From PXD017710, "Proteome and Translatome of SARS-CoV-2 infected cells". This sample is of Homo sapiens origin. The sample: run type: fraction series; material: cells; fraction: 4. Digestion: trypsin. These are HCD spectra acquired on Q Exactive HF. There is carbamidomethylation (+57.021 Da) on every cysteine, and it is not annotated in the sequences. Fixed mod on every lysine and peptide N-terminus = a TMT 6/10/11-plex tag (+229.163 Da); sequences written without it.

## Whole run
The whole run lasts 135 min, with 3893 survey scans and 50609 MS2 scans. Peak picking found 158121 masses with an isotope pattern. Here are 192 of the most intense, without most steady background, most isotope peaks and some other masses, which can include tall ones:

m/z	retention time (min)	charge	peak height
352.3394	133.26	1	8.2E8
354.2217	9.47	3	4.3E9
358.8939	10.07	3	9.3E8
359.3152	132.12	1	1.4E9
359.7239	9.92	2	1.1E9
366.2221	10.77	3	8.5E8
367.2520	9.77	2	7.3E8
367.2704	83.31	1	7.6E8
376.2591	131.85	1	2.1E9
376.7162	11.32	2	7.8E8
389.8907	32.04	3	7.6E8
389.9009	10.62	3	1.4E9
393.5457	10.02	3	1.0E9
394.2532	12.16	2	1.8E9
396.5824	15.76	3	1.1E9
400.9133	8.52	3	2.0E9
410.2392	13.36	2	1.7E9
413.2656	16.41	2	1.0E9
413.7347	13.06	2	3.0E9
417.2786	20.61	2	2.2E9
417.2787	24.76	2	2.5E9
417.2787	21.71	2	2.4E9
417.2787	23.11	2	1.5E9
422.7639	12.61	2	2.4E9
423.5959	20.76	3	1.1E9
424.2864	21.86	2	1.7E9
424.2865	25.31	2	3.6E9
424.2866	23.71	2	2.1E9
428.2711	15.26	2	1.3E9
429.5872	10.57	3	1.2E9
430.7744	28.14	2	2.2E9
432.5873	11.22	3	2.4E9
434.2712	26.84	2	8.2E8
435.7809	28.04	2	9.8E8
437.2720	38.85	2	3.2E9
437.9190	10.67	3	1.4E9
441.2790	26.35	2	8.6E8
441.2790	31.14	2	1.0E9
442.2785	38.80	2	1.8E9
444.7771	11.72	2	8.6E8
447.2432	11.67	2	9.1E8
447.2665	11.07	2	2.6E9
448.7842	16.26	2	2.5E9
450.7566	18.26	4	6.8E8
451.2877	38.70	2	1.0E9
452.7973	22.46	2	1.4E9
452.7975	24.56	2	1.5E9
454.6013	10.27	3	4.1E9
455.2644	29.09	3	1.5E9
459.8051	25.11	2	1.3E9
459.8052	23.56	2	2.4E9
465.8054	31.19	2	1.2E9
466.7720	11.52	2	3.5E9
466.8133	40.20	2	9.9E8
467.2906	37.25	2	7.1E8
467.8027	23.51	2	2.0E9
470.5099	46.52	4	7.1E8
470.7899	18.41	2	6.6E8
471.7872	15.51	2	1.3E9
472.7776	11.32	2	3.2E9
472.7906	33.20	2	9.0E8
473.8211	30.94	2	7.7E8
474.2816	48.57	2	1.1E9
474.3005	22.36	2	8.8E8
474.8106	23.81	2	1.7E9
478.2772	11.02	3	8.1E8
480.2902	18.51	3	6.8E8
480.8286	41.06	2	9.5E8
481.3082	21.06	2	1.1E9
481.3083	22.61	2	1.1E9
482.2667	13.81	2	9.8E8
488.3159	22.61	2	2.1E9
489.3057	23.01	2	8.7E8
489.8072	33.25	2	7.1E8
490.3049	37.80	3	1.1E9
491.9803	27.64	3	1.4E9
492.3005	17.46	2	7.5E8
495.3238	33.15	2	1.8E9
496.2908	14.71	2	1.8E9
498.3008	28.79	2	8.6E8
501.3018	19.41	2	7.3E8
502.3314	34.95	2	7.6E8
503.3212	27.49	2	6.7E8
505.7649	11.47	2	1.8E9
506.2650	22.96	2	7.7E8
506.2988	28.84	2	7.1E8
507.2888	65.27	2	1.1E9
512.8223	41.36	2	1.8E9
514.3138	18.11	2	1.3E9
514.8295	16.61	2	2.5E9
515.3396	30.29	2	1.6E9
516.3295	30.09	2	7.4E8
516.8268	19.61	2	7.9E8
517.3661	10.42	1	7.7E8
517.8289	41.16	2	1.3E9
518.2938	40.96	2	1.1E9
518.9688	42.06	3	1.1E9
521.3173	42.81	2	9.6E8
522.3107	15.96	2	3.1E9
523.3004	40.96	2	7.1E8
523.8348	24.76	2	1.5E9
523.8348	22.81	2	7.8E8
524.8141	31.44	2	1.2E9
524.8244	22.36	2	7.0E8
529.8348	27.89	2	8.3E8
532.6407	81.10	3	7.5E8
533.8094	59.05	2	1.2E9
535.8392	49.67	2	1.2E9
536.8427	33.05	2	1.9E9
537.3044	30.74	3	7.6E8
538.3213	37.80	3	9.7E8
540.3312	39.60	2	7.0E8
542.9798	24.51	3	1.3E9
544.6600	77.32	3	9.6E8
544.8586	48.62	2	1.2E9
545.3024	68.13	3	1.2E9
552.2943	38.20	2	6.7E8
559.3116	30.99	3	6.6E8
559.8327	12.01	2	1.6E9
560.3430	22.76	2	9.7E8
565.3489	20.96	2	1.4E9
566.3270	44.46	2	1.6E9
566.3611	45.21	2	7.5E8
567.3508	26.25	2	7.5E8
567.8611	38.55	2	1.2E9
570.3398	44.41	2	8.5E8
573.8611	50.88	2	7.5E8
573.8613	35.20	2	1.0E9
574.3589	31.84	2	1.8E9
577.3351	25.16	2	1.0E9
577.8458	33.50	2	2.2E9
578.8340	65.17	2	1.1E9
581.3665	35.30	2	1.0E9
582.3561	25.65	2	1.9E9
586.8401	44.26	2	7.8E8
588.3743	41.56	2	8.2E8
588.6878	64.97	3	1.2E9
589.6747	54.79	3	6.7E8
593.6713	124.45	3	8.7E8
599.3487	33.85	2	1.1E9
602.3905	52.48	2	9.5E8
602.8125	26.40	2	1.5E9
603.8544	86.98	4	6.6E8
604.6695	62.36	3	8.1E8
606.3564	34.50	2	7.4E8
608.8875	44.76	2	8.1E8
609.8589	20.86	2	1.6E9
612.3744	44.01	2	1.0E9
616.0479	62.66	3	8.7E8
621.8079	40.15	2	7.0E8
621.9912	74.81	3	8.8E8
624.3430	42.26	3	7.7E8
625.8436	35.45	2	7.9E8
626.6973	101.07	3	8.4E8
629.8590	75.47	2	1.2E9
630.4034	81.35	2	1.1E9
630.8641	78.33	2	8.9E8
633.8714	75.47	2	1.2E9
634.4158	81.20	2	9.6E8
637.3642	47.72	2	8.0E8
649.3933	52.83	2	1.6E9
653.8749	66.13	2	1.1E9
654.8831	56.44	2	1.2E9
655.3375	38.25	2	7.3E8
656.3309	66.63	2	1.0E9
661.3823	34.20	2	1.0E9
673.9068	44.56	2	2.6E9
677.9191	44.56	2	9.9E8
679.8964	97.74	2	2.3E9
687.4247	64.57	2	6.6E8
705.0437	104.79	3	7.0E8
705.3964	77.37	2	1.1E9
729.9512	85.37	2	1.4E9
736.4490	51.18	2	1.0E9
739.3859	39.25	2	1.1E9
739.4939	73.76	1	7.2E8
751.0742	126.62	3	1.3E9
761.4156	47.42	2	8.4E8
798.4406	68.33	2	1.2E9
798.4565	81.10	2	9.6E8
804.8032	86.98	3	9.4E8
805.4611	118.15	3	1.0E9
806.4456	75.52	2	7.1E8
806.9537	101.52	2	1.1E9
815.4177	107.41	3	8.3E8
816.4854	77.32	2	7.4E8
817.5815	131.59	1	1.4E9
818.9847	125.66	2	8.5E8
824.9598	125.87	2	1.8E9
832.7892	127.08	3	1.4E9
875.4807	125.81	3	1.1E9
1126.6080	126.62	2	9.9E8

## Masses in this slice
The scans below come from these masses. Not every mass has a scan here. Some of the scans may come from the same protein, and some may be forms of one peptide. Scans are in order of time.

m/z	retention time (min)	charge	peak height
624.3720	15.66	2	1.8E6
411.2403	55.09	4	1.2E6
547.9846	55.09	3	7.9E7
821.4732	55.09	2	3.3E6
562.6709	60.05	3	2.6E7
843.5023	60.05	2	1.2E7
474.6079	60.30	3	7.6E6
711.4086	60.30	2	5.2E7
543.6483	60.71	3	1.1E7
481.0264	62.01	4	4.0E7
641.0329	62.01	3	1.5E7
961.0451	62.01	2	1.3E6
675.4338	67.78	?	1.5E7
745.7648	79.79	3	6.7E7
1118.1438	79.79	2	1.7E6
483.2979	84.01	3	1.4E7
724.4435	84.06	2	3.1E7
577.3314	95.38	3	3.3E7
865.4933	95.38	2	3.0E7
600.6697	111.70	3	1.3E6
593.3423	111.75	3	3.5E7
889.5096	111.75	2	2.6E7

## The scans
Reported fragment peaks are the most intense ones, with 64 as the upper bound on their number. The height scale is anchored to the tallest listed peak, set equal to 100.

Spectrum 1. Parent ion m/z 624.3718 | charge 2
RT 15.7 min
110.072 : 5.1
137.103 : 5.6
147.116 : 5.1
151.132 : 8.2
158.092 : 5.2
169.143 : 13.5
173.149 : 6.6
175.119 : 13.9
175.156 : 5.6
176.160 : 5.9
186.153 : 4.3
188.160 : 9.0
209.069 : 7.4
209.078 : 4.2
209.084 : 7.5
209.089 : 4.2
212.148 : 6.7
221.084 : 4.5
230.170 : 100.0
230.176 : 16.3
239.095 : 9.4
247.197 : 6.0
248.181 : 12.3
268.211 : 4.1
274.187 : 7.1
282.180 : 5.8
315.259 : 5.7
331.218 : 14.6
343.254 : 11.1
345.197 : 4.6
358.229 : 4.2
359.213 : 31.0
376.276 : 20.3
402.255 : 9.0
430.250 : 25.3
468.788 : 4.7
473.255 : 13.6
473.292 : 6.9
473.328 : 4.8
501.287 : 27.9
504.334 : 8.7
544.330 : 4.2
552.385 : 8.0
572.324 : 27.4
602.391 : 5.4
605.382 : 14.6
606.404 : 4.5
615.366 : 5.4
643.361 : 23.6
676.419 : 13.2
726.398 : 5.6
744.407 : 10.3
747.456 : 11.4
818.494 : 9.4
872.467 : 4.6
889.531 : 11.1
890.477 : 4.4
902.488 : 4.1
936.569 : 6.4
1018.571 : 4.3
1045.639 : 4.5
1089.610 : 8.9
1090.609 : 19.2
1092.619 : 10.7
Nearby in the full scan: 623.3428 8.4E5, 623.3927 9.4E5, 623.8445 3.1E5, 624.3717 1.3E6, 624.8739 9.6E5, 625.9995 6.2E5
Call: EAAAATQK
Match probability: 0.99
Could also be: none
Identified fragments: {"cleaved tag": 230.170, "b1": 359.213, "b3": 501.287, "b4": 572.324, "b2": 430.250, "b5": 643.361, "y1": 376.276, "a1": 331.218, "y3": 605.382, "y4": 676.419, "y5": 747.456, "y7": 889.531, "b6": 744.407, "y6": 818.494, "a2": 402.255, "y2": 504.334, "a3": 473.292, "b6-18": 726.398, "parent-18^2": 615.366, "b7": 872.467, "a4": 544.330}

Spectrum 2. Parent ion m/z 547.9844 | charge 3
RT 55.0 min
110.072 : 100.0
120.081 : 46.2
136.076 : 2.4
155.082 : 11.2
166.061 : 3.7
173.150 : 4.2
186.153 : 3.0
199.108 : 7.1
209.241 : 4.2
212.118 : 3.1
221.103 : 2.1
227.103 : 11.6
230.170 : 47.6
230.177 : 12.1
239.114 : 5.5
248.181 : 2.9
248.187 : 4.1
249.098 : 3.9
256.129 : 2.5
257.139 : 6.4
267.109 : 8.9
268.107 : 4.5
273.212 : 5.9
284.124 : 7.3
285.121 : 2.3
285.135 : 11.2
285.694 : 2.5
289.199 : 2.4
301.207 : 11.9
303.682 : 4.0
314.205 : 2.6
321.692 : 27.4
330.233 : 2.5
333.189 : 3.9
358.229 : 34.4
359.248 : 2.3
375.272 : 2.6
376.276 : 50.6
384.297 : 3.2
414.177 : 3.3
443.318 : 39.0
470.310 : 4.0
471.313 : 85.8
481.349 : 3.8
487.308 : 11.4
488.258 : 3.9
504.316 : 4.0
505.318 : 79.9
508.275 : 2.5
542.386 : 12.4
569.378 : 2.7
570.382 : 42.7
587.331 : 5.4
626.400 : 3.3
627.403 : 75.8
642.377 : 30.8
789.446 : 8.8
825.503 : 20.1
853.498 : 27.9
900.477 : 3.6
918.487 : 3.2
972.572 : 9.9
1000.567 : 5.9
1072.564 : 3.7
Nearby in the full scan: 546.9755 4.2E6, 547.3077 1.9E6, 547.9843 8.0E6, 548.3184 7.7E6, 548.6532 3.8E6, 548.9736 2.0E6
Call: AGLVGPEFHEK
Match probability: 0.99
Could also be: none
Identified fragments: {"immonium H": 110.072, "b3": 471.313, "y2": 505.318, "b5": 627.403, "y1": 376.276, "cleaved tag": 230.170, "immonium F": 120.081, "b4": 570.382, "a3": 443.318, "b2": 358.229, "y3": 642.377, "b7": 853.498, "y3^2": 321.692, "a7": 825.503, "a4": 542.386, "b1": 301.207, "int PE": 227.103, "y2-18": 487.308, "int GP": 155.082, "int FH": 285.135, "a8": 972.572, "int HE": 267.109, "y4": 789.446, "int GPE": 284.124, "int PE-28": 199.108, "int FH-28": 257.139, "b8": 1000.567, "a1": 273.212, "int HE-28": 239.114, "int HE-18": 249.098, "y7": 1072.564, "y5-18": 900.477, "int EFH": 414.177, "y5": 918.487, "a2": 330.233, "y6^2": 508.275, "y1-17": 359.248}

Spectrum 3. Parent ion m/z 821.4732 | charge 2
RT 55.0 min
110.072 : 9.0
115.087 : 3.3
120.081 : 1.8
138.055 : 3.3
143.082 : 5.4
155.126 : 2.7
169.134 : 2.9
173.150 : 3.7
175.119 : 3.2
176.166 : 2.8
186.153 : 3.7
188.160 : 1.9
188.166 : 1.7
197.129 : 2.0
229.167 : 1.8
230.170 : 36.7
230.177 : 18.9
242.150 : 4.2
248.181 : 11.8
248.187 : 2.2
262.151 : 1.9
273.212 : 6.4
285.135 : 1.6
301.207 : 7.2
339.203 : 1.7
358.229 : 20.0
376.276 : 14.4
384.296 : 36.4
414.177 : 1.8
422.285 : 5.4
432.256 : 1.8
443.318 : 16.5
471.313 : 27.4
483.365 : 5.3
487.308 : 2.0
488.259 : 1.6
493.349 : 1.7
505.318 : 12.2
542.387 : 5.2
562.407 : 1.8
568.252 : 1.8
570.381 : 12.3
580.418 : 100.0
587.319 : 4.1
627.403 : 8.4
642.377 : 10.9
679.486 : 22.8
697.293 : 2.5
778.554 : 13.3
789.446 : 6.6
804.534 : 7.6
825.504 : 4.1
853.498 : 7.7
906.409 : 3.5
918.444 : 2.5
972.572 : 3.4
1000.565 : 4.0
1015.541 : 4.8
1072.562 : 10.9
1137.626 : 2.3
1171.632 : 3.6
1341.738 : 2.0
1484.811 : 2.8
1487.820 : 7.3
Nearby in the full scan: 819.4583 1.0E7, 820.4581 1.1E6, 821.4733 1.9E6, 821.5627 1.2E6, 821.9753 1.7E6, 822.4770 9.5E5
Same neutral mass as scan 2, at another charge and at about the same time. The peaks in common include that scan's b5, b7, b8, y1, y2, y3, y4 and y7.
Call: AGLVGPEFHEK
Match probability: 0.99
Could also be: none
Identified fragments: {"cleaved tag": 230.170, "b3": 471.313, "b2": 358.229, "a3": 443.318, "y1": 376.276, "b4": 570.381, "y2": 505.318, "y7": 1072.562, "y3": 642.377, "immonium H": 110.072, "b5": 627.403, "b7": 853.498, "b1": 301.207, "y4": 789.446, "a1": 273.212, "a4": 542.387, "y6": 1015.541, "a7": 825.504, "b8": 1000.565, "y8": 1171.632, "a8": 972.572, "b9": 1137.626, "y2-18": 487.308, "y10": 1341.738, "int EFH": 414.177, "immonium F": 120.081}

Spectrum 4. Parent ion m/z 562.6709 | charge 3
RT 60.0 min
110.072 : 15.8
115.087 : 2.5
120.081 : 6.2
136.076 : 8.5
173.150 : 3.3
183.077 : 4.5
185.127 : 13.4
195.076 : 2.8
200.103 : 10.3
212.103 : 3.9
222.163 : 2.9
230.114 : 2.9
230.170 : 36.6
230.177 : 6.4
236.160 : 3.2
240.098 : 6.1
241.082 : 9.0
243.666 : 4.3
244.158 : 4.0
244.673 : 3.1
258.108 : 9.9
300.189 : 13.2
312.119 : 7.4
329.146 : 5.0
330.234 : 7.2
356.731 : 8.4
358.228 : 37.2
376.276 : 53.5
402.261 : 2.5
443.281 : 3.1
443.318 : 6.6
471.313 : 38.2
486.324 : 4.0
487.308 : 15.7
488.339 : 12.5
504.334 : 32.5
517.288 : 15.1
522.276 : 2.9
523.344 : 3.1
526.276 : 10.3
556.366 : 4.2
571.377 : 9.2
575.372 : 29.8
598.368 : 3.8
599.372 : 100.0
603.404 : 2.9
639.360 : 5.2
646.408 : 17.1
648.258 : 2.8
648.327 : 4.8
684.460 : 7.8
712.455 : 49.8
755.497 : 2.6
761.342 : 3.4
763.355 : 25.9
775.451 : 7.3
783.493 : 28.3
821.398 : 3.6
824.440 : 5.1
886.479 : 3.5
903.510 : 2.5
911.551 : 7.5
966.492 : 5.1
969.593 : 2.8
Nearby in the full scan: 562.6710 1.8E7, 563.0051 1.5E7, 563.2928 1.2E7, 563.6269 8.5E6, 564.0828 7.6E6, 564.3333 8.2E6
Call: QLQLAQEAAQK
Match probability: 0.99
Could also be: none
Identified fragments: {"b3": 599.372, "y1": 376.276, "b4": 712.455, "b2": 471.313, "b1": 358.228, "cleaved tag": 230.170, "y2": 504.334, "y3": 575.372, "b5": 783.493, "y4": 646.408, "y2-17": 487.308, "int LA": 185.127, "int AQ": 200.103, "int QE": 258.108, "a3": 571.377, "a4": 684.460, "b6": 911.551, "y5": 775.451, "a1": 330.234, "a2": 443.318, "int QE-18": 240.098, "int AQE": 329.146, "y2-18": 486.324, "y2-17^2": 244.158, "y6-17": 886.479, "int QE-28": 230.114, "a5": 755.497, "y6": 903.510}

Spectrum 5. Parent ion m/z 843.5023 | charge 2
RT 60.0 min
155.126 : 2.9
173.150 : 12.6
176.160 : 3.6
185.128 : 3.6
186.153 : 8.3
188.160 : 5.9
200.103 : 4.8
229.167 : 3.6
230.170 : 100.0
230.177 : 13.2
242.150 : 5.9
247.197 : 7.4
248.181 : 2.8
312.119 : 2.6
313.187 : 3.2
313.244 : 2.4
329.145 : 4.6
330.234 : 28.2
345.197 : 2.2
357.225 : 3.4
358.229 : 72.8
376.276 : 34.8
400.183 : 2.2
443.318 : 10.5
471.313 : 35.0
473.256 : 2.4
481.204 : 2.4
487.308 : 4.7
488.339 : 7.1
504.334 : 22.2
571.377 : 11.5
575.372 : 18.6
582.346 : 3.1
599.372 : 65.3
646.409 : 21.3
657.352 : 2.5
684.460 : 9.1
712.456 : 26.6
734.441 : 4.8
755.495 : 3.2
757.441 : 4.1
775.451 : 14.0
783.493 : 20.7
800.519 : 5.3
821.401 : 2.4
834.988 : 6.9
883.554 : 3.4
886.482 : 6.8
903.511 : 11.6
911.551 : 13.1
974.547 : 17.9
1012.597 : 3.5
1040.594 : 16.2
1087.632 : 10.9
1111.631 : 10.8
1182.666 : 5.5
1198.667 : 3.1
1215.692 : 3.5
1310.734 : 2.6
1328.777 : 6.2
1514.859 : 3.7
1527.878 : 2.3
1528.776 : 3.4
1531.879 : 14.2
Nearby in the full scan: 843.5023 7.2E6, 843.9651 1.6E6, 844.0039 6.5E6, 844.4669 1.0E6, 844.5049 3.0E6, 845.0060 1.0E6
The same neutral mass as scan 4, in a different charge state and at about the same time. Shared peaks include scan 4's b5, b6, y1, y2, y3, y4, y5 and y6.
Call: QLQLAQEAAQK
Match probability: 0.99
Could also be: none
Identified fragments: {"cleaved tag": 230.170, "b1": 358.229, "b3": 599.372, "b2": 471.313, "y1": 376.276, "a1": 330.234, "b4": 712.456, "y2": 504.334, "y4": 646.409, "b5": 783.493, "y3": 575.372, "y7": 974.547, "b7": 1040.594, "y5": 775.451, "b6": 911.551, "y6": 903.511, "a3": 571.377, "y8": 1087.632, "b8": 1111.631, "a2": 443.318, "a4": 684.460, "parent-17^2": 834.988, "y6-17": 886.482, "y10": 1328.777, "int LQ": 242.150, "b9": 1182.666, "int AQ": 200.103, "y2-17": 487.308, "int AQE": 329.145, "y5-18": 757.441, "int LA": 185.128, "a7": 1012.597, "y9": 1215.692, "a6": 883.554, "int QLA": 313.187, "a5": 755.495, "y9-17": 1198.667, "b3-17": 582.346, "b10": 1310.734, "int AQEA": 400.183}

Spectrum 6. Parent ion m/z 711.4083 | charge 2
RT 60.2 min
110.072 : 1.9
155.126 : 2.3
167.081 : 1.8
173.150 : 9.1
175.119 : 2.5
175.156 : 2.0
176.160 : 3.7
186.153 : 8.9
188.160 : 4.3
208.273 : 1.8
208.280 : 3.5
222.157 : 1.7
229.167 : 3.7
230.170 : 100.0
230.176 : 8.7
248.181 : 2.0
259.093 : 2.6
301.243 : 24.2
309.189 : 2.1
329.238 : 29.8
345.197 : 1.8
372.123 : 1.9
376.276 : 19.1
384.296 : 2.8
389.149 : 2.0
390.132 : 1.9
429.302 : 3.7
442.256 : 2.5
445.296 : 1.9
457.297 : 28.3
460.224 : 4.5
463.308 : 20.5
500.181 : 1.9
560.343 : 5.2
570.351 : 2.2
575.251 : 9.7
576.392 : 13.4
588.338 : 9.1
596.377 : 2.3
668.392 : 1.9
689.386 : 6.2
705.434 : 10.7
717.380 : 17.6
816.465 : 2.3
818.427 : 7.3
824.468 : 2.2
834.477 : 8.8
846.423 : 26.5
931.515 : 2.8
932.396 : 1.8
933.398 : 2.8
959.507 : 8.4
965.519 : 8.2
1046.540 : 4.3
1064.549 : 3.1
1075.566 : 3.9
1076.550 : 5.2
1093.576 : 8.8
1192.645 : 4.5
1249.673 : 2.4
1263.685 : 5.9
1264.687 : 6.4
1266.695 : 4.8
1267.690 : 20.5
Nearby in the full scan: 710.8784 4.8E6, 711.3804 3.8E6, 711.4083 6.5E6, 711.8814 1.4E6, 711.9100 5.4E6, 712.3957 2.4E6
Call: VQMEELSK
Match probability: 0.99
Could also be: none
Identified fragments: {"cleaved tag": 230.170, "b1": 329.238, "b2": 457.297, "b5": 846.423, "a1": 301.243, "y2": 463.308, "y1": 376.276, "b4": 717.380, "y3": 576.392, "y4": 705.434, "b3": 588.338, "y5": 834.477, "y7": 1093.576, "b6": 959.507, "y6": 965.519, "a5": 818.427, "a4": 689.386, "y7-17": 1076.550, "a3": 560.343, "b7": 1046.540, "y7-18": 1075.566, "a2": 429.302, "a6": 931.515, "int EE": 259.093, "y5-18": 816.465, "int QME": 389.149, "int MEE": 390.132, "int MEE-18": 372.123, "y2-18": 445.296}

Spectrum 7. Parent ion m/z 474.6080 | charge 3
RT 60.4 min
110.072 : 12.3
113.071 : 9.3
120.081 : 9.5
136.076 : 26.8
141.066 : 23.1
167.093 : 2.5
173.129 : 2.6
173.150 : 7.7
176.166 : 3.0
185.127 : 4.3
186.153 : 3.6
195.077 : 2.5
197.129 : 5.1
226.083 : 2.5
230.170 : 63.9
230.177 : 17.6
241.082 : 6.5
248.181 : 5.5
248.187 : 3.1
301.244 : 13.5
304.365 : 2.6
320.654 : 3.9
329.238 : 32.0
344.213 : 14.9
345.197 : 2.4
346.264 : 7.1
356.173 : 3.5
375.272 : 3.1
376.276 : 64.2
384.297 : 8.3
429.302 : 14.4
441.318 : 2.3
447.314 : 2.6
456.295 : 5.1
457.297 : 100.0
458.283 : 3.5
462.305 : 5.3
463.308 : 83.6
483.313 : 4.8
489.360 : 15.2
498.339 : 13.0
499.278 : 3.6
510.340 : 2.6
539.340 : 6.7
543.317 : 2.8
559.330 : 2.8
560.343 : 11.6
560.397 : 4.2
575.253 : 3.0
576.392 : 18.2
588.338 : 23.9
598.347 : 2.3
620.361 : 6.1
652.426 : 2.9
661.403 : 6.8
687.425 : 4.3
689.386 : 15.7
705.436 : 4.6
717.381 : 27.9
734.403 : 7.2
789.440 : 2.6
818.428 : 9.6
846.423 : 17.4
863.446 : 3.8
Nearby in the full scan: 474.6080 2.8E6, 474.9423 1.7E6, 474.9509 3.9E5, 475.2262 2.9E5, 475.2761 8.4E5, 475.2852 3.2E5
The same neutral mass as scan 6, at another charge and at about the same time. Recurring here: that scan's b2, b3, b4, b5, y1, y2, y3 and y4.
Call: VQMEELSK
Match probability: 0.99
Could also be: none
Identified fragments: {"b2": 457.297, "y2": 463.308, "y1": 376.276, "cleaved tag": 230.170, "b1": 329.238, "b4": 717.381, "b3": 588.338, "y3": 576.392, "b5": 846.423, "a4": 689.386, "y4-18^2": 344.213, "a2": 429.302, "a1": 301.244, "a3": 560.343, "a5": 818.428, "y4": 705.436, "y4-18": 687.425}

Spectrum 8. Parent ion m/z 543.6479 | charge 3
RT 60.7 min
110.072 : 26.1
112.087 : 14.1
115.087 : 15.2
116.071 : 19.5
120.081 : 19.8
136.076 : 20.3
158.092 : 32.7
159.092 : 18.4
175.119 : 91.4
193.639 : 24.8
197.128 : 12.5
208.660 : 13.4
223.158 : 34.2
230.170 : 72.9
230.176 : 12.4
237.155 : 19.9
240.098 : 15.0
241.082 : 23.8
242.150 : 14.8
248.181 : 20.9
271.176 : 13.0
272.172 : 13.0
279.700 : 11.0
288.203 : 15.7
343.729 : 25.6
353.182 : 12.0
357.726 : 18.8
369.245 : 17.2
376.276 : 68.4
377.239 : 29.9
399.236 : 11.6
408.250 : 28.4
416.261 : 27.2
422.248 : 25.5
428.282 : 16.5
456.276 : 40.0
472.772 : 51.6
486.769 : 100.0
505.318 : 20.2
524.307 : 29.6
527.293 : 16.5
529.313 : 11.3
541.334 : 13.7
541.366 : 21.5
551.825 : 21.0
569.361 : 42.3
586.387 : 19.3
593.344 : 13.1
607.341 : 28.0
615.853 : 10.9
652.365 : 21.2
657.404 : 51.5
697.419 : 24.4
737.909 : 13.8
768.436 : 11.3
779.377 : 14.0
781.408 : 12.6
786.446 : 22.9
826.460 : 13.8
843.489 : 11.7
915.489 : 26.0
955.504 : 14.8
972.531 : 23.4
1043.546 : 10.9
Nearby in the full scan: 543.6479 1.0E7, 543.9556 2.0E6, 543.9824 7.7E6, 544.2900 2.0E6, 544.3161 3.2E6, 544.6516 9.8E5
Call: RSIQEELQQLR
Match probability: 0.99
Could also be: none
Identified fragments: {"b6^2": 486.769, "y1": 175.119, "cleaved tag": 230.170, "y5": 657.404, "b3-17": 569.361, "b2-17": 456.276, "y1-17": 158.092, "b8^2": 607.341, "y3": 416.261, "y7": 915.489, "b5^2": 422.248, "b1^2": 193.639, "b4-17": 697.419, "b6": 972.531, "y6": 786.446, "b2^2": 237.155, "b3": 586.387, "b4^2": 357.726, "y4-17": 527.293, "y2": 288.203, "b6-17": 955.504, "int IQ": 242.150, "immonium R-17": 112.087, "b5-17": 826.460, "y2-17": 271.176, "b5": 843.489, "y3-17": 399.236, "y6-18": 768.436, "y8": 1043.546}

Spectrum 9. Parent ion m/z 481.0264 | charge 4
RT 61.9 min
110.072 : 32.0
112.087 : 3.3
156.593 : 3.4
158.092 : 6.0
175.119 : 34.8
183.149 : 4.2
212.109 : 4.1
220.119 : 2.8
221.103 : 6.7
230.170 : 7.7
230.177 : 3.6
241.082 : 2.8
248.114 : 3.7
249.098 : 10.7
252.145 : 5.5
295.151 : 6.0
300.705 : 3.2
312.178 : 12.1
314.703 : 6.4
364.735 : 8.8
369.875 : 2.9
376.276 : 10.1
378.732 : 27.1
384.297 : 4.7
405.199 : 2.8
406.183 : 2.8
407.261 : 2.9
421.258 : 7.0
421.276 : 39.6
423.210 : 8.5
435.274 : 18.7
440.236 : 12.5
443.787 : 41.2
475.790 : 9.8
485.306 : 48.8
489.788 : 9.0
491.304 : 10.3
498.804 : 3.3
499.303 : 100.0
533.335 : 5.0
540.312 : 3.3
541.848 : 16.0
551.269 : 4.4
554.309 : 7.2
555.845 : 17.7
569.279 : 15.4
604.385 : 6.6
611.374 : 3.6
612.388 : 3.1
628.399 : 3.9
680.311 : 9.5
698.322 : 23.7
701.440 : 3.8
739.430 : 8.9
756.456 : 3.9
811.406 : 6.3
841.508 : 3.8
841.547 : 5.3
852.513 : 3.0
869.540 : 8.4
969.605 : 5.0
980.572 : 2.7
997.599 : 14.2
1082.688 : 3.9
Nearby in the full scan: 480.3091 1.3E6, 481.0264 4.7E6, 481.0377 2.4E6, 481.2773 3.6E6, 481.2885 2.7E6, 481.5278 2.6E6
Call: LREQLQLLEEQHR
Match probability: 0.99
Could also be: none
Identified fragments: {"b6^2": 499.303, "y1": 175.119, "immonium H": 110.072, "b4^2": 378.732, "y5": 698.322, "b5^2": 435.274, "b7^2": 555.845, "y4": 569.279, "b6": 997.599, "y3": 440.236, "y2": 312.178, "y5-18": 680.311, "b4-17": 739.430, "y3-17": 423.210, "b5": 869.540, "cleaved tag": 230.170, "b3^2": 314.703, "y6": 811.406, "y1-17": 158.092, "y2-17": 295.151, "a5": 841.547, "a6": 969.605, "y4-18": 551.269, "y3-17^2": 212.109, "b3": 628.399, "b4": 756.456, "b3-17": 611.374, "y2^2": 156.593, "immonium R-17": 112.087, "b8^2": 612.388, "b5-17": 852.513, "b6-17": 980.572}

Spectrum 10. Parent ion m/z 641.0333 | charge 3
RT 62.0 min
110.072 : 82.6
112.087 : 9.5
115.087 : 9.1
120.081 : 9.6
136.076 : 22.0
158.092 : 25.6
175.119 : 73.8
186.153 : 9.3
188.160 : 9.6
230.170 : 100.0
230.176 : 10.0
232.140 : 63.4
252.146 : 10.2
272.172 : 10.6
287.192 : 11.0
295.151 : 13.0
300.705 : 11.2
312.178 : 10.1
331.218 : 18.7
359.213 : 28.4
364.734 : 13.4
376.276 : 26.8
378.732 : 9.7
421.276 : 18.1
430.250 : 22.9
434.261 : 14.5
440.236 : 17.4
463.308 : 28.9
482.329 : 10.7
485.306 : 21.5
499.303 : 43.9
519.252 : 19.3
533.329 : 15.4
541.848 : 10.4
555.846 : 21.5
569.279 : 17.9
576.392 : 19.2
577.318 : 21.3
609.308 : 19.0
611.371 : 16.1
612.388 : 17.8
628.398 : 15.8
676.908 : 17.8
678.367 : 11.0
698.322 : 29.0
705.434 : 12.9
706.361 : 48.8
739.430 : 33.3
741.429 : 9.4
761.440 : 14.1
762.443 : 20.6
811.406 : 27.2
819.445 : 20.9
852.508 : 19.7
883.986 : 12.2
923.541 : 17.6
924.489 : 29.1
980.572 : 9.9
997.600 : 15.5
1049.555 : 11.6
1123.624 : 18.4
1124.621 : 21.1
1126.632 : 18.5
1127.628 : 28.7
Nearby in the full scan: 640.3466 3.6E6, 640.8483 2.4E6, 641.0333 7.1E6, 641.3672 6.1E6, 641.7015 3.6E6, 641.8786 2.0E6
The same neutral mass as scan 9, in a different charge state and at about the same time. Shared peaks include scan 9's b7^2, b8^2, y1, y2, y3, y4, y5 and y6.
Call: LREQLQLLEEQHR
Match probability: 0.99
Could also be: none
Identified fragments: {"cleaved tag": 230.170, "immonium H": 110.072, "y1": 175.119, "b6^2": 499.303, "b4-17": 739.430, "y7": 924.489, "y5": 698.322, "y6": 811.406, "y1-17": 158.092, "b7^2": 555.846, "b5-17": 852.508, "y4": 569.279, "b9^2": 676.908, "b8^2": 612.388, "y3": 440.236, "b3-17": 611.371, "b3": 628.398, "b6": 997.600, "y2-17": 295.151, "b2-17": 482.329, "y2": 312.178, "b6-17": 980.572, "b4^2": 378.732, "immonium R-17": 112.087, "b10^2": 741.429}
Another precursor seems to contribute: EAFEISK [z=2] - y1 376.276, b2 430.250, y2 463.308, y3 576.392, b3 577.318, y4 705.434, b4 706.361, b5 819.445, y6 923.541

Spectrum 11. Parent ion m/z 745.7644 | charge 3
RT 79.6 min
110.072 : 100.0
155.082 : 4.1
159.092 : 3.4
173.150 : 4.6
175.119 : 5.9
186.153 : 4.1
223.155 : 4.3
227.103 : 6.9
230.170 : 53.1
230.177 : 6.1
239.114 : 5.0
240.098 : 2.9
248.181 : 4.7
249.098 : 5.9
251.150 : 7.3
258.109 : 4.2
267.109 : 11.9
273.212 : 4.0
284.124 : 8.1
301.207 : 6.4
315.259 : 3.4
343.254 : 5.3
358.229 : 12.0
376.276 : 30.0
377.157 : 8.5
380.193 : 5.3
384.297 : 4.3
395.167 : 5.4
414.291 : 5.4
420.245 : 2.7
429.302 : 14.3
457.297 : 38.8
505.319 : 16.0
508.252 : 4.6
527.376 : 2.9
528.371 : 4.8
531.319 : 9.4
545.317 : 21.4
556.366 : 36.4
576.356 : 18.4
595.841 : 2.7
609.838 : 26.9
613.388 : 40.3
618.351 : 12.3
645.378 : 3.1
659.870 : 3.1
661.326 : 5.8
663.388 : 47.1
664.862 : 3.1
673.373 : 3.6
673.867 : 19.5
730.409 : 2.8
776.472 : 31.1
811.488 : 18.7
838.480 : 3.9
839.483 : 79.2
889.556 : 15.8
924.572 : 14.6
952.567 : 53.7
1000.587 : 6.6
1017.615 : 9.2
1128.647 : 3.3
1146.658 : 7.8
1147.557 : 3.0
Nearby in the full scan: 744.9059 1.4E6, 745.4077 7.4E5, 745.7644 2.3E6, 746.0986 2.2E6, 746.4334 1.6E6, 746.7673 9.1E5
Call: AGVVGPELHEQLLSAEK
Match probability: 0.99
Could also be: none
Identified fragments: {"immonium H": 110.072, "b7": 839.483, "b8": 952.567, "cleaved tag": 230.170, "y4": 663.388, "b5": 613.388, "b3": 457.297, "b4": 556.366, "y5": 776.472, "y1": 376.276, "b10^2": 609.838, "b9^2": 545.317, "b11^2": 673.867, "a7": 811.488, "y3": 576.356, "y2": 505.319, "y6": 889.556, "a8": 924.572, "a3": 429.302, "b2": 358.229, "int HE": 267.109, "y7": 1017.615, "int HEQ-18": 377.157, "int GPE": 284.124, "y8": 1146.658, "int LH": 251.150, "int PE": 227.103, "y7-17": 1000.587, "b1": 301.207, "int HE-18": 249.098, "int HEQ": 395.167, "int ELH": 380.193, "int HE-28": 239.114, "a4": 528.371, "int LHEQ": 508.252, "int LH-28": 223.155, "int EQ": 258.109, "int GP": 155.082, "a1": 273.212, "y8-18": 1128.647, "y4-18": 645.378, "b11-18^2": 664.862, "int EQ-18": 240.098, "b12^2": 730.409}

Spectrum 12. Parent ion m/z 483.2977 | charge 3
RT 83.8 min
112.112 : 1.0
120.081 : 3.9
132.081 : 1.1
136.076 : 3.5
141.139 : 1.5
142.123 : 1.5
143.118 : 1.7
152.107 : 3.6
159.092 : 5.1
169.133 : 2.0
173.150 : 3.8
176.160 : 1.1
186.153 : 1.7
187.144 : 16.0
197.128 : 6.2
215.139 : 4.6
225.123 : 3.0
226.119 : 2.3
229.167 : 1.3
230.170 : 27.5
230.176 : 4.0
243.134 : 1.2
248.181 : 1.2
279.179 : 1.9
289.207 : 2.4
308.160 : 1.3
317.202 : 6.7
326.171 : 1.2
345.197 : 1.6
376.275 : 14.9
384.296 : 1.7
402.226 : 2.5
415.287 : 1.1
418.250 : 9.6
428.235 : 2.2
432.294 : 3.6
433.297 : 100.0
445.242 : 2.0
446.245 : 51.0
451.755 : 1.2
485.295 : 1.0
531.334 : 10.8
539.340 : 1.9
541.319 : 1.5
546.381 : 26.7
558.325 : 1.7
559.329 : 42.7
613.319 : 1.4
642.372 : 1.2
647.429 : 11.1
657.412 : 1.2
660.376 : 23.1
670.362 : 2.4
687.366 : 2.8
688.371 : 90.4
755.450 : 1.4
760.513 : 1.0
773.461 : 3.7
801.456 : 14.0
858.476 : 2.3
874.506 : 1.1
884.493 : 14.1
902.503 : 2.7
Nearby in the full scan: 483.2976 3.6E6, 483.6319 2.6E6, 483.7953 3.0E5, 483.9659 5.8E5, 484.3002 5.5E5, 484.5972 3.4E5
Call: SELELTLGK
Match probability: 0.99
Could also be: none
Identified fragments: {"y2": 433.297, "b4": 688.371, "b2": 446.245, "b3": 559.329, "cleaved tag": 230.170, "y3": 546.381, "a4": 660.376, "int LT-28": 187.144, "y1": 376.275, "b6-18": 884.493, "b5": 801.456, "y4": 647.429, "a3": 531.334, "a2": 418.250, "b1": 317.202, "int LT-18": 197.128, "int LT": 215.139, "a5": 773.461, "int EL-18": 225.123, "b6": 902.503, "b4-18": 670.362, "a1": 289.207, "b2-18": 428.235, "b3-18": 541.319, "int EL": 243.134, "a6": 874.506, "y2-18": 415.287, "y5": 760.513}

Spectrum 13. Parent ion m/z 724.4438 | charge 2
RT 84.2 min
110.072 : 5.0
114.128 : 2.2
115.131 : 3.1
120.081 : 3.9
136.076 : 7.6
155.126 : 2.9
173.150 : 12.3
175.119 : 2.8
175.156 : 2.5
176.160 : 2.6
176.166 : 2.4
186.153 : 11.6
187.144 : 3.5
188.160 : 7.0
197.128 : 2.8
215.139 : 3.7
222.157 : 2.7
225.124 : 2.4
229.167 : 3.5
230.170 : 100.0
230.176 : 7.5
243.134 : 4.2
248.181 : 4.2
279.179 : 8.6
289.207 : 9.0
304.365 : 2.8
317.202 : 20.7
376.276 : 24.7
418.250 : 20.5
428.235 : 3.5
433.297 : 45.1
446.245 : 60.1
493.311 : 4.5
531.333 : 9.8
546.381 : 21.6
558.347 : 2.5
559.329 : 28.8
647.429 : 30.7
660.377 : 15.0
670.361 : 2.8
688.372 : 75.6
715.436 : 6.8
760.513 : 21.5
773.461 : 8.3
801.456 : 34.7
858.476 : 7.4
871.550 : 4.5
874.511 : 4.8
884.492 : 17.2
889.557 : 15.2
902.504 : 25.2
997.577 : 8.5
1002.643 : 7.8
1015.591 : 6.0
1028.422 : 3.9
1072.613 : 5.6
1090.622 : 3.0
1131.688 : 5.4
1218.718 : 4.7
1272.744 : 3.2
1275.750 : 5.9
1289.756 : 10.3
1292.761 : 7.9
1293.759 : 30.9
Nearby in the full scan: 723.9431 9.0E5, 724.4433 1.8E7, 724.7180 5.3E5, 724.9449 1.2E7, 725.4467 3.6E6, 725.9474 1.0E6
Same neutral mass as scan 12, at another charge and at about the same time. The peaks in common include scan 12's b4, b5, b6, y1, y2, y3, y4 and y5.
Call: SELELTLGK
Match probability: 0.99
Could also be: none
Identified fragments: {"cleaved tag": 230.170, "b4": 688.372, "b2": 446.245, "y2": 433.297, "b5": 801.456, "y4": 647.429, "b3": 559.329, "b6": 902.504, "y1": 376.276, "y3": 546.381, "y5": 760.513, "b1": 317.202, "a2": 418.250, "b6-18": 884.492, "y6": 889.557, "a4": 660.377, "a3": 531.333, "a1": 289.207, "b7-18": 997.577, "a5": 773.461, "y7": 1002.643, "parent-18^2": 715.436, "b7": 1015.591, "b8": 1072.613, "y8": 1131.688, "a6": 874.511, "y6-18": 871.550, "y7-17^2": 493.311, "int EL": 243.134, "int LT": 215.139, "b2-18": 428.235, "int LT-28": 187.144, "b4-18": 670.361, "int LT-18": 197.128, "int EL-18": 225.124}

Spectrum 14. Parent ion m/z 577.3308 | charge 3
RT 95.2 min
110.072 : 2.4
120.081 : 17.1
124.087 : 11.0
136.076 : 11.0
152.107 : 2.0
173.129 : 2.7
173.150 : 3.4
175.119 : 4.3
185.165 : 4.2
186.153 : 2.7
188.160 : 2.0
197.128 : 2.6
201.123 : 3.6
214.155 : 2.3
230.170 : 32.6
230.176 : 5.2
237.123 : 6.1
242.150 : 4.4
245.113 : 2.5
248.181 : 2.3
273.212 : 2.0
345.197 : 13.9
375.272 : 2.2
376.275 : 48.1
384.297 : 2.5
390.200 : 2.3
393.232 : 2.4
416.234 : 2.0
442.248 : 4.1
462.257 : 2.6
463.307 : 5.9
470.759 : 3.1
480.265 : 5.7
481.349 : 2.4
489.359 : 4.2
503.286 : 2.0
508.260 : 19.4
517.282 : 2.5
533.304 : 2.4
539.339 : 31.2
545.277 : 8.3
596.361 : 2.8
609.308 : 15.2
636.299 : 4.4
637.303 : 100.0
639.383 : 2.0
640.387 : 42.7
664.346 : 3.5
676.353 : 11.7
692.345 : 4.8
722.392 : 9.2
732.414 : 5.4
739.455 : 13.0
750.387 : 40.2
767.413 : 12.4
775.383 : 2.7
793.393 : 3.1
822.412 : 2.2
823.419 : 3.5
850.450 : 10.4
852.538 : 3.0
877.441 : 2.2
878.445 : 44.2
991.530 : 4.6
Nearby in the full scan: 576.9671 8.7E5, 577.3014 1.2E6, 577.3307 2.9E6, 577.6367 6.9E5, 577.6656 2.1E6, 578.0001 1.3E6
Call: DYELQLVTYK
Match probability: 0.99
Could also be: none
Identified fragments: {"b3": 637.303, "y1": 376.275, "b5": 878.445, "y3": 640.387, "b4": 750.387, "cleaved tag": 230.170, "y2": 539.339, "b2": 508.260, "a3": 609.308, "b1": 345.197, "y4": 739.455, "immonium Y": 136.076, "a5": 850.450, "a4": 722.392, "a2": 480.265, "b6": 991.530, "int LQ": 242.150, "int VT": 201.123, "y5": 852.538, "int VT-28": 173.129, "int LQ-28": 214.155}
Another precursor seems to contribute: EGEFTLSAMTSGIR [z=3] - y1 175.119, b2 416.234, y5 533.304, b3 545.277, y6 664.346, b4 692.345, b5 793.393, y8 822.412

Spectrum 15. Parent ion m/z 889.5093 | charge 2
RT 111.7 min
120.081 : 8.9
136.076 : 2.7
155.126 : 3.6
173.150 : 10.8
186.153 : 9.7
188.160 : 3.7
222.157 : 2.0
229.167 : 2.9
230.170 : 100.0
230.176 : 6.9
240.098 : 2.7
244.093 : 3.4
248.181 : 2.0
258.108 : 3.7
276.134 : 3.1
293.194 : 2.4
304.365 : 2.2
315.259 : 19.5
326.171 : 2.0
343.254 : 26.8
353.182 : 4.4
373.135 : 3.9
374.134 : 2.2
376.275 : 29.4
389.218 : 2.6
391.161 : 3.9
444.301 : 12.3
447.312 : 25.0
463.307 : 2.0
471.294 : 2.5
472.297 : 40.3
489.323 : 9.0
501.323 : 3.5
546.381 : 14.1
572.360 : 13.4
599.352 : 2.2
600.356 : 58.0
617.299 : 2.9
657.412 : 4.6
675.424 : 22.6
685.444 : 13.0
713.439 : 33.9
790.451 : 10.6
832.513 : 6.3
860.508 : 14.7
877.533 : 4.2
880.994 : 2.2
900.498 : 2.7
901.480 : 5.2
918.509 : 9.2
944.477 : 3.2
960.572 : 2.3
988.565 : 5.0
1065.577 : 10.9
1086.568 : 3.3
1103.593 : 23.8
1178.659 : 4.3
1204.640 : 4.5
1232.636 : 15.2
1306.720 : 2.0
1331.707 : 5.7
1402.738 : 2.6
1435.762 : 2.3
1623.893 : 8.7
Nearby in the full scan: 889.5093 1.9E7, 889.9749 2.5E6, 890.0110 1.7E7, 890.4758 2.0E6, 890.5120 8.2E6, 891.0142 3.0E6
Call: LEQLFQDEVAK
Match probability: 0.99
Could also be: none
Identified fragments: {"cleaved tag": 230.170, "b3": 600.356, "b2": 472.297, "b4": 713.439, "y1": 376.275, "b1": 343.254, "y2": 447.312, "b7": 1103.593, "y4": 675.424, "a1": 315.259, "b8": 1232.636, "b5": 860.508, "y3": 546.381, "a3": 572.360, "a4": 685.444, "a2": 444.301, "y7": 1065.577, "y5": 790.451, "y6": 918.509, "immonium F": 120.081, "a5": 832.513, "b9": 1331.707, "y6-17": 901.480, "b6": 988.565, "y4-18": 657.412, "a8": 1204.640, "y8": 1178.659, "int QDE": 373.135, "int FQD": 391.161, "int EQ": 258.108, "int QD": 244.093, "b7-17": 1086.568, "int FQ": 276.134, "y6-18": 900.498, "int EQ-18": 240.098, "int QLF": 389.218, "b10": 1402.738, "y10": 1435.762, "a6": 960.572, "parent-17^2": 880.994, "y9": 1306.720}

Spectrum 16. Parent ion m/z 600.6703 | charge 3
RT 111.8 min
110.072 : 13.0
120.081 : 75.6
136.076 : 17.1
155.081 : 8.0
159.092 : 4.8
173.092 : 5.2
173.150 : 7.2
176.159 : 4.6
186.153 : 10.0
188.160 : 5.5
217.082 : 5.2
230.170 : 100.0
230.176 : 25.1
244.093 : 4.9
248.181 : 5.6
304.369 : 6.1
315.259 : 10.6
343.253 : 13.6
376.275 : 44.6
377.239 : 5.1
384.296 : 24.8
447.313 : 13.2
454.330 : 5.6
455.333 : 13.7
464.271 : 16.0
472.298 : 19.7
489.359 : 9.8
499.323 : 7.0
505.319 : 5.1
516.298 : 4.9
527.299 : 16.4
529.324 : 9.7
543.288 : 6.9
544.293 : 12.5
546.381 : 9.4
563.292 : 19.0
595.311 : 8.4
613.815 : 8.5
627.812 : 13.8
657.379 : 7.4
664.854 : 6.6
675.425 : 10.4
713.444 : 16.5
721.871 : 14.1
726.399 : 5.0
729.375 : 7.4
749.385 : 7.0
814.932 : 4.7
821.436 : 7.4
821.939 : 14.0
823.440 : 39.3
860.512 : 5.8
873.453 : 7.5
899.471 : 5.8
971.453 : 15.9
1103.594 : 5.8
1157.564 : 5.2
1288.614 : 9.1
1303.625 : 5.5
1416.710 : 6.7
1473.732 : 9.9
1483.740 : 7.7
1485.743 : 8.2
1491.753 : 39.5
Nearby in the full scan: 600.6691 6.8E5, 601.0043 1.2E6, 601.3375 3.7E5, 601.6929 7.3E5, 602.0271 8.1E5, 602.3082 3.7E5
Compared with scan 15, this peptide measures about 21.99 Da heavier. Recurring here: scan 15's b1, b2, b4, b5, y1, y2, y3 and y4.
Call: LEQLFQDEVAK and a sodium ion in place of a proton (+21.982 Da), position not fixed by the fragments
Match probability: 0.90
Could also be: none
Identified fragments: {"cleaved tag": 230.170, "immonium F": 120.081, "y1": 376.275, "b2": 472.298, "b4": 713.444, "b1": 343.253, "y2": 447.313, "a1": 315.259, "y4": 675.425, "y3": 546.381, "y10^2": 729.375, "y9^2": 664.854, "b5": 860.512}

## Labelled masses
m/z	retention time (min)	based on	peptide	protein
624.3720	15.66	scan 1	EAAAATQK	PLEC
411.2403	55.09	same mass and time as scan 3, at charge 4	AGLVGPEFHEK	PLEC
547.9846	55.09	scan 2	AGLVGPEFHEK	PLEC
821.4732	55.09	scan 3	AGLVGPEFHEK	PLEC
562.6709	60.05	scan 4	QLQLAQEAAQK	PLEC
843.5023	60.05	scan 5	QLQLAQEAAQK	PLEC
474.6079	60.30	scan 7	VQMEELSK	PLEC
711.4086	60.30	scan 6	VQMEELSK	PLEC
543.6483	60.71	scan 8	RSIQEELQQLR	PLEC
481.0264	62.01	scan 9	LREQLQLLEEQHR	PLEC
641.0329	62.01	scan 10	LREQLQLLEEQHR	PLEC
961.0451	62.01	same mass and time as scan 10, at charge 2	LREQLQLLEEQHR	PLEC
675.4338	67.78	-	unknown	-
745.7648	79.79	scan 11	AGVVGPELHEQLLSAEK	PLEC
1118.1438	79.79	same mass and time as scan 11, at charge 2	AGVVGPELHEQLLSAEK	PLEC
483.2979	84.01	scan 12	SELELTLGK	PLEC
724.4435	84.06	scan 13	SELELTLGK	PLEC
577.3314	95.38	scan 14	DYELQLVTYK	PLEC
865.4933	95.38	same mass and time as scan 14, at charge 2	DYELQLVTYK	PLEC
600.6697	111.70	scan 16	LEQLFQDEVAK and a sodium ion in place of a proton (+21.982 Da), position not fixed by the fragments	PLEC
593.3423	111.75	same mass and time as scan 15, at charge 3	LEQLFQDEVAK	PLEC
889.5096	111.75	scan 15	LEQLFQDEVAK	PLEC

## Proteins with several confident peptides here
- Scans 1, 2, 3, 4, 5, 6, 7, 8, 9, 10, 11, 12, 13, 14, 15 and 16: 10 peptides of Plectin (PLEC, Q15149). These scans cover residues 1202-1210, 1418-1427, 1553-1563, 1879-1886, 2172-2182, 2372-2379, 2653-2663, 2731-2743, 3221-3231 and 3552-3568 of its 4684 residues.